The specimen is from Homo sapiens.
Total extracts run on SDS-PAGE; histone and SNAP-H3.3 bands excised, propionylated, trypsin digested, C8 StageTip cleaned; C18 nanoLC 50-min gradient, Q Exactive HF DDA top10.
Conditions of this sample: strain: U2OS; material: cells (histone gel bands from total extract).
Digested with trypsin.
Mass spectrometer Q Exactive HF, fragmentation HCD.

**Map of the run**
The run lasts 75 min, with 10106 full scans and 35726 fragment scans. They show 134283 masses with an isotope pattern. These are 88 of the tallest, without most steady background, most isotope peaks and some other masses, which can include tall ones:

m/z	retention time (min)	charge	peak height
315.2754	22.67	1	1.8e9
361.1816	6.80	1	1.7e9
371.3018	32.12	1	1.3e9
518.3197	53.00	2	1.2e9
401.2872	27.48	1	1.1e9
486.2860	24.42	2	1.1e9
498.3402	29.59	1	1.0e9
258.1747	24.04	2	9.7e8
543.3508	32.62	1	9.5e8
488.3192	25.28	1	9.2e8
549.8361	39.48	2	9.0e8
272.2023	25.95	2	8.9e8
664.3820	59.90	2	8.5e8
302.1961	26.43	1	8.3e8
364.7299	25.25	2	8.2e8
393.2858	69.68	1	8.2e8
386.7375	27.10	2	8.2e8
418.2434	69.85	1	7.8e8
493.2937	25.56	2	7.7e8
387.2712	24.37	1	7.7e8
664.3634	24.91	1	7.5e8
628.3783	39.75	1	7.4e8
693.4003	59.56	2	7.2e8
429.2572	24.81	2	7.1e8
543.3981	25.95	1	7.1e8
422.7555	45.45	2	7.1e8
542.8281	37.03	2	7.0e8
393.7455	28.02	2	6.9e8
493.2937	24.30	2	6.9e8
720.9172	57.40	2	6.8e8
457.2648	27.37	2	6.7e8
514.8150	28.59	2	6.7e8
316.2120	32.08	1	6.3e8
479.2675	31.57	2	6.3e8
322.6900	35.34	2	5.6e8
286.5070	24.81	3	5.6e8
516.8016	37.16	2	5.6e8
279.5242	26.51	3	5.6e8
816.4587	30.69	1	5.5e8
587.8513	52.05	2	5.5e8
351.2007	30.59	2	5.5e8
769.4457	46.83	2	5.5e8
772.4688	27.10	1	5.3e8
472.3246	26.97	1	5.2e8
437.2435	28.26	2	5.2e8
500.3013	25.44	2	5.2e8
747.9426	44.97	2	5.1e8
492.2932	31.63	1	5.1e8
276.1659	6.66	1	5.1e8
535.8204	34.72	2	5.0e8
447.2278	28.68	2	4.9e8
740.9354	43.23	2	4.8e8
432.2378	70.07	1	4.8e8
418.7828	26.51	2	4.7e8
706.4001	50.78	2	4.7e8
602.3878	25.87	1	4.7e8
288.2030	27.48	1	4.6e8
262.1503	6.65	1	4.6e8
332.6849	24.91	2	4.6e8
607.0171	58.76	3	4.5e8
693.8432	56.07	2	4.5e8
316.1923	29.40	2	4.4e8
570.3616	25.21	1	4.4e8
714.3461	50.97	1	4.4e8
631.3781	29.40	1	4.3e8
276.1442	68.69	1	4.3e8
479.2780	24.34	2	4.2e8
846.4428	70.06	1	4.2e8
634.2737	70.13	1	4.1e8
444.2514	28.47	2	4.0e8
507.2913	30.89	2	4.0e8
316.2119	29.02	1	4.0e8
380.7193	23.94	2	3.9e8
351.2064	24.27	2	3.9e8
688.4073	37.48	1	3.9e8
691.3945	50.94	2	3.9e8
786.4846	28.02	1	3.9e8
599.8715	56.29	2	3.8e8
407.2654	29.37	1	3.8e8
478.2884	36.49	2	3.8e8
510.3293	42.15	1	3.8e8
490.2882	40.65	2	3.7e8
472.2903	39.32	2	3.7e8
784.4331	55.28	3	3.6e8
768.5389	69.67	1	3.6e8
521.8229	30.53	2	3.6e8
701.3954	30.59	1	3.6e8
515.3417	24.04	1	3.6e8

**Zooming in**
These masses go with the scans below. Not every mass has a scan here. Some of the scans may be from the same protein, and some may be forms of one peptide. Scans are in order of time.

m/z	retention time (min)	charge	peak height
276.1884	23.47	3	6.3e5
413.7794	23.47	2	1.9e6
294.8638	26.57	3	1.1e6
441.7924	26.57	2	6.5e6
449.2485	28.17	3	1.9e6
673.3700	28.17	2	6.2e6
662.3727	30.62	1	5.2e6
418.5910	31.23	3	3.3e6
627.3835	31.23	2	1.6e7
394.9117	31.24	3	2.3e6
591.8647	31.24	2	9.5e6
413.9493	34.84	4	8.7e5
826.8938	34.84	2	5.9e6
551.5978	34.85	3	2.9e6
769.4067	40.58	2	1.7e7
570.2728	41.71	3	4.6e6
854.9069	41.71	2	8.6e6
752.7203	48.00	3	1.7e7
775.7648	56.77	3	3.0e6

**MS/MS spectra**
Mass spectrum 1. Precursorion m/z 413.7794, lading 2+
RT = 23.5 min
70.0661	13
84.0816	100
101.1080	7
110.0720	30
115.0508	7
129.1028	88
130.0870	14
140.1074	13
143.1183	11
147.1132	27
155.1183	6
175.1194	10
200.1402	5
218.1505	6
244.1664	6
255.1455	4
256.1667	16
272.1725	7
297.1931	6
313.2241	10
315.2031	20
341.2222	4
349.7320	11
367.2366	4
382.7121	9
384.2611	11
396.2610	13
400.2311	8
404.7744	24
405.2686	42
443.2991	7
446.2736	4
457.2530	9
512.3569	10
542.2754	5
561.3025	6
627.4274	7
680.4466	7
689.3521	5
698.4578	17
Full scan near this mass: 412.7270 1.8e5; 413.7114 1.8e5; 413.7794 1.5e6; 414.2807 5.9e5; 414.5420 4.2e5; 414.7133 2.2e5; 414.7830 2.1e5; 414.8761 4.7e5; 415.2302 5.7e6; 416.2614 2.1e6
Ions assigned: y1+ +K at 147.1132 | y2+ +A at 218.1505 | y3+ +P at 315.2031 | y4+ +K at 443.2991 | y6+ +AK[+56.0262] at 698.4578 | y6++ at 349.7320 | b2+ +KA at 200.1402 | b3+ +K[+56.0262] at 384.2611 | b4+ +K at 512.3569 | b6+ +PA at 680.4466 | y1-H2O+ at 129.1028 | y1-NH3+ at 130.0870 | y3-H2O+ at 297.1931 | y6-NH3++ at 341.2222 | b3-NH3+ at 367.2366 | a1+ at 101.1080 | prec-H2O++ at 404.7744 | prec-NH3++ at 405.2686 | immonium P at 70.0661 | immonium K-NH3 at 84.0816
Match: KAK[+56.0262]KPAK
Assignment confidence: very likely
Next best: none close

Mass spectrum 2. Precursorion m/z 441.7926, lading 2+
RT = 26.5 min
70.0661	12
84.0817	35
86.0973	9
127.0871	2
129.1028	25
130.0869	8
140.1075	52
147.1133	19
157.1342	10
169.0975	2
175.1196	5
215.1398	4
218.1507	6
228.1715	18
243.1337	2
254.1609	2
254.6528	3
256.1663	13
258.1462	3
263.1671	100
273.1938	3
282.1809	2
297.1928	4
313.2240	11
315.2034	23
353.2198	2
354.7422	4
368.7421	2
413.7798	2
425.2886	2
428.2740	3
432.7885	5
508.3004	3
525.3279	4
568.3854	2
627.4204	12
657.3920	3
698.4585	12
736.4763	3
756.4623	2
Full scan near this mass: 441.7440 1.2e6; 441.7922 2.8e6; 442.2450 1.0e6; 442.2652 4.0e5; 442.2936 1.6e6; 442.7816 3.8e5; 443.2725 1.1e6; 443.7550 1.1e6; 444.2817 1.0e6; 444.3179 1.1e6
Ions assigned: no ion series assigned
Match: not identified

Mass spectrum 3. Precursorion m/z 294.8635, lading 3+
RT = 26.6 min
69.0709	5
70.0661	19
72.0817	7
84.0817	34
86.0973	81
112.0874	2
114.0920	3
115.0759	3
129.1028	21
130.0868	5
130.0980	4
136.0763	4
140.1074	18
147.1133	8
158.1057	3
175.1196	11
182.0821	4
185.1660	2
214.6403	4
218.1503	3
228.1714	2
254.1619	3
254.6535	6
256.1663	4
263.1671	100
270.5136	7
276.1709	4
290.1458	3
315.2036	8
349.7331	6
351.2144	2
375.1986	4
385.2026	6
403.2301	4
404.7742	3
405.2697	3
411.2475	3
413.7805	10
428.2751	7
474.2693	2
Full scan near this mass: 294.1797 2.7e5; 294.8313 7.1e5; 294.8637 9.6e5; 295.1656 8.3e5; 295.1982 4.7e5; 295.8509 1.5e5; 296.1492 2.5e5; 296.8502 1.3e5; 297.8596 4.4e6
Ions assigned: y1+ +K at 147.1133 | y2+ +A at 218.1503 | y3+ +P at 315.2036 | y3++ at 158.1057 | y6++ +AKK[+56.0262] at 349.7331 | b2+ +K[+56.0262]A at 256.1663 | y1-H2O+ at 129.1028 | y1-NH3+ at 130.0868 | a2+ at 228.1714 | immonium P at 70.0661 | immonium K-NH3 at 84.0817
Match: K[+56.0262]AKK[+56.0262]PAK
Assignment confidence: long shot
Next best: K[+56.0262]AK[+56.0262]KPAK [long shot]
These differ only in where the modification sits.

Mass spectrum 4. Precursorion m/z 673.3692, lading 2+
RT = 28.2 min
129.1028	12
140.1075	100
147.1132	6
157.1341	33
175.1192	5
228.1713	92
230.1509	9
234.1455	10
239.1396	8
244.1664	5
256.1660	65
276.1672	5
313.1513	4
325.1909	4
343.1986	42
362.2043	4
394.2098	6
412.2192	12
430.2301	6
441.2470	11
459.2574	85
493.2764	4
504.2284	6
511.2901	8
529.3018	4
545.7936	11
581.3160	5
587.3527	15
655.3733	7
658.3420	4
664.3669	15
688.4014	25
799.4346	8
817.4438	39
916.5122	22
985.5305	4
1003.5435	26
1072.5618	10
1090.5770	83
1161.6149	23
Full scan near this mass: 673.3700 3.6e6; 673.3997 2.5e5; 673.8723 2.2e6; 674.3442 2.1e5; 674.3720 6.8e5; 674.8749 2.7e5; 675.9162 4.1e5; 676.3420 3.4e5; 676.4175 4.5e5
Ions assigned: y1+ +K at 147.1132 | y2+ +S at 234.1455 | y4+ +GA at 362.2043 | y5+ +P at 459.2574 | y6+ +K at 587.3527 | y7+ +T at 688.4014 | y8+ +E at 817.4438 | y9+ +V at 916.5122 | y10+ +S at 1003.5435 | y11+ +S at 1090.5770 | y11++ at 545.7936 | y12+ +A at 1161.6149 | y12++ at 581.3160 | b2+ +K[+56.0262]A at 256.1660 | b3+ +S at 343.1986 | b4+ +S at 430.2301 | b5+ +V at 529.3018 | b6+ +E at 658.3420 | y1-H2O+ at 129.1028 | y5-H2O+ at 441.2470 | y8-H2O+ at 799.4346 | y10-H2O+ at 985.5305 | y11-H2O+ at 1072.5618 | b2-NH3+ at 239.1396 | b3-H2O+ at 325.1909 | b4-H2O+ at 412.2192 | b5-H2O+ at 511.2901 | a1+ at 157.1341 | a2+ at 228.1713 | prec-H2O++ at 664.3669 | TK internal at 230.1509 | PGAS internal at 313.1513
Match: K[+56.0262]ASSVETKPGASK
Assignment confidence: very likely
Next best: none close

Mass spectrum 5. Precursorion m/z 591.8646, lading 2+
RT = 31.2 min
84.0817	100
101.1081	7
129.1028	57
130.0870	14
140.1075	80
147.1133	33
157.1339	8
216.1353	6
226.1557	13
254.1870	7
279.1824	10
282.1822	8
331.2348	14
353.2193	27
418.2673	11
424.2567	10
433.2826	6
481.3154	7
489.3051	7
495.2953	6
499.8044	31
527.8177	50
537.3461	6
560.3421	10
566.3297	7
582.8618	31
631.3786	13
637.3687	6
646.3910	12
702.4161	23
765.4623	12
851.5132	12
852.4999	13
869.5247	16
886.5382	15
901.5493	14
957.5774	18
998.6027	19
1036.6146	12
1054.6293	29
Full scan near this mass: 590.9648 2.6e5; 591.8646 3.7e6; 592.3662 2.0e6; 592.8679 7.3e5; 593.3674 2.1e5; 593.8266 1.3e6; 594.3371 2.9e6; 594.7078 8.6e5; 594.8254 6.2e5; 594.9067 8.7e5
Ions assigned: y1+ +K at 147.1133 | y2+ +K[+56.0262] at 331.2348 | y3+ +S at 418.2673 | y4+ +A at 489.3051 | y5+ +A at 560.3421 | y6+ +A at 631.3786 | y7+ +A at 702.4161 | y8+ +K[+56.0262] at 886.5382 | y9+ +A at 957.5774 | y10+ +P at 1054.6293 | y10++ at 527.8177 | b2+ +KP at 226.1557 | b4+ +AK[+56.0262] at 481.3154 | b8+ at 765.4623 | b9+ +S at 852.4999 | b10+ +K[+56.0262] at 1036.6146 | y1-H2O+ at 129.1028 | y1-NH3+ at 130.0870 | b3-H2O+ at 279.1824 | a1+ at 101.1081 | prec-H2O++ at 582.8618 | PAK[+56.0262] internal at 353.2193 | PAK[+56.0262]A internal at 424.2567 | PAK[+56.0262]AA internal at 495.2953 | PAK[+56.0262]AAA internal at 566.3297 | immonium K-NH3 at 84.0817
Match: KPAK[+56.0262]AAAASK[+56.0262]K
Assignment confidence: very likely
Next best: none close

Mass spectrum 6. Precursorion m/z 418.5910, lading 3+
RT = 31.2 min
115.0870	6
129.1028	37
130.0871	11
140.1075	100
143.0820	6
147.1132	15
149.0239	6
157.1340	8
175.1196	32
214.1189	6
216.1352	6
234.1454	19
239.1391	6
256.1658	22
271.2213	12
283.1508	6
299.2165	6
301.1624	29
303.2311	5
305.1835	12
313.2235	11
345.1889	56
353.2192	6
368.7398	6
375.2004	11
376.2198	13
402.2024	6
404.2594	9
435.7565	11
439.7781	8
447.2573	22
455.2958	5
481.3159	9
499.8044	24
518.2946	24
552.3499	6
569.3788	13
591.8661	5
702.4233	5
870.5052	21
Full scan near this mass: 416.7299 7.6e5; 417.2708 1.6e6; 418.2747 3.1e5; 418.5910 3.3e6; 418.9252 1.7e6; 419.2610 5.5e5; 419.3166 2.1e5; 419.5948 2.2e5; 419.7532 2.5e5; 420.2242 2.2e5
Ions assigned: y1+ +K at 147.1132 | y2+ +S at 234.1454 | y3+ +A at 305.1835 | y4+ +A at 376.2198 | y5+ +A at 447.2573 | y6+ +A at 518.2946 | y7+ +K[+56.0262] at 702.4233 | y9+ +PA at 870.5052 | y9++ at 435.7565 | y10++ +K at 499.8044 | y11++ +K[+56.0262] at 591.8661 | b2+ +AK[+56.0262] at 256.1658 | b4+ +KP at 481.3159 | b5+ +A at 552.3499 | b6++ +K[+56.0262] at 368.7398 | b7++ +A at 404.2594 | b8++ +A at 439.7781 | y1-H2O+ at 129.1028 | y1-NH3+ at 130.0871 | y2-H2O+ at 216.1352 | b2-NH3+ at 239.1391 | AA-CO internal at 115.0870 | AA internal at 143.0820 | AAA internal at 214.1189 | K[+56.0262]K internal at 313.2235 | PAK[+56.0262] internal at 353.2192
Match: AK[+56.0262]KPAK[+56.0262]AAAASK
Assignment confidence: very likely
Next best: none close

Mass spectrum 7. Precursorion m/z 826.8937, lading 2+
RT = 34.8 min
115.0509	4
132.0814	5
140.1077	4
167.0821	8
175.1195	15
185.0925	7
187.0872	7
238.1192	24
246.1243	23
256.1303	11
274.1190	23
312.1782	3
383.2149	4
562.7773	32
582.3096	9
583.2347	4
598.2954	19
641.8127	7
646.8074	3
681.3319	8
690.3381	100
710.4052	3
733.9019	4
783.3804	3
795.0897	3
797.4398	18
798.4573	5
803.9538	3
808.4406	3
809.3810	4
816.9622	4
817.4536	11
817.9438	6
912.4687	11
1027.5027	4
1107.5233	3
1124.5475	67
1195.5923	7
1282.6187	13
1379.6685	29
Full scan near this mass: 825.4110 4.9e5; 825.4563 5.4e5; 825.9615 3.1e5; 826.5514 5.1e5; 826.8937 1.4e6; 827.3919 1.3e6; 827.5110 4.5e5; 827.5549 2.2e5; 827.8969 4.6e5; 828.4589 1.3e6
Ions assigned: y1+ +R at 175.1195 | y2+ +H at 312.1782 | y3+ +A at 383.2149 | y5+ +AQ at 582.3096 | y6+ +K at 710.4052 | y7+ +S at 797.4398 | y8+ +D at 912.4687 | y9+ +D at 1027.5027 | y10+ +P at 1124.5475 | y10++ at 562.7773 | y11+ +A at 1195.5923 | y11++ at 598.2954 | y12+ +S at 1282.6187 | y12++ at 641.8127 | y13+ +P at 1379.6685 | y13++ at 690.3381 | y14++ +W at 783.3804 | b2+ +SW at 274.1190 | y10-NH3+ at 1107.5233 | y13-H2O++ at 681.3319 | a2+ at 246.1243 | PS-H2O internal at 167.0821 | PS internal at 185.0925 | PSA-H2O internal at 238.1192 | PSA internal at 256.1303 | PSAPDD internal at 583.2347
Match: SWPSAPDDSKAQAHR
Assignment confidence: near certain
Next best: none close

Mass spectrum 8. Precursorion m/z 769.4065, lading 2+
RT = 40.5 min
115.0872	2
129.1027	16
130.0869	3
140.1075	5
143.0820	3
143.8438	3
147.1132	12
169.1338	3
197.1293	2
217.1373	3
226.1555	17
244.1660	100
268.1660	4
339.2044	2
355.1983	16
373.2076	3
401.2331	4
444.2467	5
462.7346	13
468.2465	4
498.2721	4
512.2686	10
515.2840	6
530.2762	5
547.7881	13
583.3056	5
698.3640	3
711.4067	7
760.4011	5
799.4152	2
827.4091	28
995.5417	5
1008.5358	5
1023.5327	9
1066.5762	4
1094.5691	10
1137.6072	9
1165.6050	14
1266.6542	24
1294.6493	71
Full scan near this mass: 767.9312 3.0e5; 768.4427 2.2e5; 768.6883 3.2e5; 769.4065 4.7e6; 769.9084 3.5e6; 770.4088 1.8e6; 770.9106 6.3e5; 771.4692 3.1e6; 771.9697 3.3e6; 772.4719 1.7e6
Ions assigned: y1+ +K at 147.1132 | y2+ +P at 244.1660 | y3+ +E at 373.2076 | y4+ +A at 444.2467 | y5+ +A at 515.2840 | y7+ +PV at 711.4067 | y10+ +PAE at 1008.5358 | b3+ +MLR at 401.2331 | b4+ +E at 530.2762 | b6+ +PA at 698.3640 | b7+ +E at 827.4091 | b8++ +P at 462.7346 | b9+ +V at 1023.5327 | b9++ at 512.2686 | b10+ +A at 1094.5691 | b10++ at 547.7881 | b11+ +A at 1165.6050 | b11++ at 583.3056 | b12+ +E at 1294.6493 | y1-H2O+ at 129.1027 | y1-NH3+ at 130.0869 | y2-H2O+ at 226.1555 | y3-H2O+ at 355.1983 | a2+ at 217.1373 | a7+ at 799.4152 | a9+ at 995.5417 | a10+ at 1066.5762 | a11+ at 1137.6072 | a12+ at 1266.6542 | prec-H2O++ at 760.4011 | AA-CO internal at 115.0872 | AA internal at 143.0820 | PV-CO internal at 169.1338 | PV internal at 197.1293 | PVA internal at 268.1660 | PVAA internal at 339.2044 | PVAAE internal at 468.2465
Match: MLREPAEPVAAEPK
Assignment confidence: near certain
Next best: none close

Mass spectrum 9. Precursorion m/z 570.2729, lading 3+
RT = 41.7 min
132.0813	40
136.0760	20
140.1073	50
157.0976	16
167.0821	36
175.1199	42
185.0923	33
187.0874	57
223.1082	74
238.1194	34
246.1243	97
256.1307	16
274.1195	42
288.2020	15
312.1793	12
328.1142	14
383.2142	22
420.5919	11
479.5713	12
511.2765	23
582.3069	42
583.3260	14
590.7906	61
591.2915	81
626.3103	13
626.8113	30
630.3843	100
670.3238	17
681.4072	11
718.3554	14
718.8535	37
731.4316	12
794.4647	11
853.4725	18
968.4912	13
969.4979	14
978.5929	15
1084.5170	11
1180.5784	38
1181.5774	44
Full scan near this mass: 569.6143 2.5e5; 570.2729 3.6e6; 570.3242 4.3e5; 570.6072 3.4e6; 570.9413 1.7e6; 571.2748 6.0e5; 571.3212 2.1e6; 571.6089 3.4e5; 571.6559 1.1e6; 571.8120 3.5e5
Compared with scan 7, this peptide measures about 56.02 Da heavier. The peaks in common include that scan's b2+, y1+, y2+, y3+ and y5+. Shifted by that mass, divided by the ion's charge: that scan's y7+ to 853.4725, y8+ to 968.4912, y10+ to 1180.5784, y10++ to 590.7906, y11++ to 626.3103.
Ions assigned: y1+ +R at 175.1199 | y2+ +H at 312.1793 | y3+ +A at 383.2142 | y4+ +Q at 511.2765 | y5+ +A at 582.3069 | y7+ +SK[+56.0262] at 853.4725 | y8+ +D at 968.4912 | y10+ +PD at 1180.5784 | y10++ at 590.7906 | y11++ +A at 626.3103 | y13++ +PS at 718.3554 | b2+ +SW at 274.1195 | a2+ at 246.1243 | PSA-H2O internal at 238.1194 | PSA internal at 256.1307 | PDD internal at 328.1142 | y10++ isotope at 591.2915 | y8+ isotope at 969.4979 | y10+ isotope at 1181.5774
Match: SWPSAPDDSK[+56.0262]AQAHR
Assignment confidence: very likely
Next best: none close

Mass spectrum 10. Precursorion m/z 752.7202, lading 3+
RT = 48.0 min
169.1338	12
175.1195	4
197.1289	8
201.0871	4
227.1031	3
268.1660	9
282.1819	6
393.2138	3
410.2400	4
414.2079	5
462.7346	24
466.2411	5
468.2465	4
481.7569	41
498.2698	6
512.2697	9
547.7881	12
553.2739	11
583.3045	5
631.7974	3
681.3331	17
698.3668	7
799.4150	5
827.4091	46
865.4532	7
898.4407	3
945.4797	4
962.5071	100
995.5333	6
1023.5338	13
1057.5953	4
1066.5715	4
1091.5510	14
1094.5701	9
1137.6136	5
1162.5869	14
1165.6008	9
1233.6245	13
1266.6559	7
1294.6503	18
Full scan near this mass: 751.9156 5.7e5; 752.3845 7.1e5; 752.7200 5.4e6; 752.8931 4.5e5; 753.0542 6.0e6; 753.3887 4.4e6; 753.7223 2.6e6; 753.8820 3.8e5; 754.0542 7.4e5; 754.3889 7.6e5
Against scan 8, this peptide measures about 718.34 Da heavier. Recurring here: that scan's b8++, b9+, b9++, b10+, b10++, b11+, b11++ and b12+. Moved by the same mass: that scan's y1+ to 865.4532 (y7+ here), y2+ to 962.5071 (y8+ here), y3+ to 1091.5510 (y9+ here), y4+ to 1162.5869 (y10+ here), y5+ to 1233.6245 (y11+ here).
Ions assigned: y1+ +R at 175.1195 | y4+ +GSF at 466.2411 | y5+ +S at 553.2739 | y6+ +Q at 681.3331 | y7+ +K[+56.0262] at 865.4532 | y8+ +P at 962.5071 | y8++ at 481.7569 | y9+ +E at 1091.5510 | y10+ +A at 1162.5869 | y11+ +A at 1233.6245 | b6+ at 698.3668 | b7+ +E at 827.4091 | b7++ at 414.2079 | b8++ +P at 462.7346 | b9+ +V at 1023.5338 | b9++ at 512.2697 | b10+ +A at 1094.5701 | b10++ at 547.7881 | b11+ +A at 1165.6008 | b11++ at 583.3045 | b12+ +E at 1294.6503 | y8-NH3+ at 945.4797 | a7+ at 799.4150 | a9+ at 995.5333 | a10+ at 1066.5715 | a11+ at 1137.6136 | a12+ at 1266.6559 | PV-CO internal at 169.1338 | PV internal at 197.1289 | AE internal at 201.0871 | EP internal at 227.1031 | PVA internal at 268.1660 | PK[+56.0262] internal at 282.1819 | PK[+56.0262]Q internal at 410.2400 | PVAAE internal at 468.2465
Match: MLREPAEPVAAEPK[+56.0262]QSGSFR
Assignment confidence: very likely
Next best: none close

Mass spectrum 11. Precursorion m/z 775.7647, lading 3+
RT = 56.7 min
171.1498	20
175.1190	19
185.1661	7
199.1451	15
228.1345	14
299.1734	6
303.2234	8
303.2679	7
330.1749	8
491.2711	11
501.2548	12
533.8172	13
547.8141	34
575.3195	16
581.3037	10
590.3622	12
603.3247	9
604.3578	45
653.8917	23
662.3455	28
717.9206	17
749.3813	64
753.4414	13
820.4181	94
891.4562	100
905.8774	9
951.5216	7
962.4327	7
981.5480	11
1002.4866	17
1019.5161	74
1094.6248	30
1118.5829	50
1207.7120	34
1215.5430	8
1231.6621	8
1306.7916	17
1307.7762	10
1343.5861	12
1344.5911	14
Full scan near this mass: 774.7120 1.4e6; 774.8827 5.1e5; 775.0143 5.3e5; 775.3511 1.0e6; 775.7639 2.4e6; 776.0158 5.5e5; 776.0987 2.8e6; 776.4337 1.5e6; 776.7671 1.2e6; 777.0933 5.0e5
Ions assigned: y1+ +R at 175.1190 | y4+ +SK[+56.0262]E at 575.3195 | y5+ +S at 662.3455 | y6+ +S at 749.3813 | y7+ +A at 820.4181 | y8+ +A at 891.4562 | y9+ +Q at 1019.5161 | y10+ +V at 1118.5829 | y11+ +I at 1231.6621 | b10+ at 981.5480 | b10++ at 491.2711 | b11+ +L at 1094.6248 | b11++ at 547.8141 | b12+ +I at 1207.7120 | b12++ at 604.3578 | b13++ +V at 653.8917 | b14++ +Q at 717.9206 | b15++ +A at 753.4414 | y9-NH3+ at 1002.4866 | y9-H2O++ at 501.2548 | VQ internal at 228.1345 | VQA internal at 299.1734
Match: KKPAGPSVSELIVQAASSSK[+56.0262]ER
Assignment confidence: toss-up
Next best: none close

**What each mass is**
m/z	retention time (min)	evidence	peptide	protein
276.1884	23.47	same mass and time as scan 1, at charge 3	KAK[+56.0262]KPAK	H1-1
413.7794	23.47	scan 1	KAK[+56.0262]KPAK	H1-1
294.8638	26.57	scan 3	K[+56.0262]AKK[+56.0262]PAK (only a guess)	H1-1, if the peptide is right
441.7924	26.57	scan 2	unknown	-
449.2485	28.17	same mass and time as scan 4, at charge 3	K[+56.0262]ASSVETKPGASK	H1-1
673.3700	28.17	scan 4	K[+56.0262]ASSVETKPGASK	H1-1
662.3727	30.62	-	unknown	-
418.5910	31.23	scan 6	AK[+56.0262]KPAK[+56.0262]AAAASK	H1-1
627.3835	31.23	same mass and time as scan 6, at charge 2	AK[+56.0262]KPAK[+56.0262]AAAASK	H1-1
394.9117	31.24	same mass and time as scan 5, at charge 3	KPAK[+56.0262]AAAASK[+56.0262]K	H1-1
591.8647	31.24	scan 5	KPAK[+56.0262]AAAASK[+56.0262]K	H1-1
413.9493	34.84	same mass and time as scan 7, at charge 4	SWPSAPDDSKAQAHR	PDLIM4
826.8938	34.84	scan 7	SWPSAPDDSKAQAHR	PDLIM4
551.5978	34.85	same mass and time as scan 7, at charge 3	SWPSAPDDSKAQAHR	PDLIM4
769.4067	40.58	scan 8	MLREPAEPVAAEPK	PDLIM4
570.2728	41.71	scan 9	SWPSAPDDSK[+56.0262]AQAHR	PDLIM4
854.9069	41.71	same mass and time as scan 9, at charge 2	SWPSAPDDSK[+56.0262]AQAHR	PDLIM4
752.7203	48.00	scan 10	MLREPAEPVAAEPK[+56.0262]QSGSFR	PDLIM4
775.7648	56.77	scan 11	KKPAGPSVSELIVQAASSSK[+56.0262]ER (only a guess)	H1-1, if the peptide is right

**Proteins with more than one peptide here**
- Scans 1, 4, 5 and 6: 4 peptides of Histone H1.1 (H1-1, Q02539). These scans cover residues 23-36 and 113-125 of its 215 residues. Scans 3 and 11 may belong here too.
- Scans 7, 8, 9 and 10: 3 peptides of PDZ and LIM domain protein 4 (PDLIM4, P50479). These scans cover residues 87-101 and 193-212 of its 330 residues.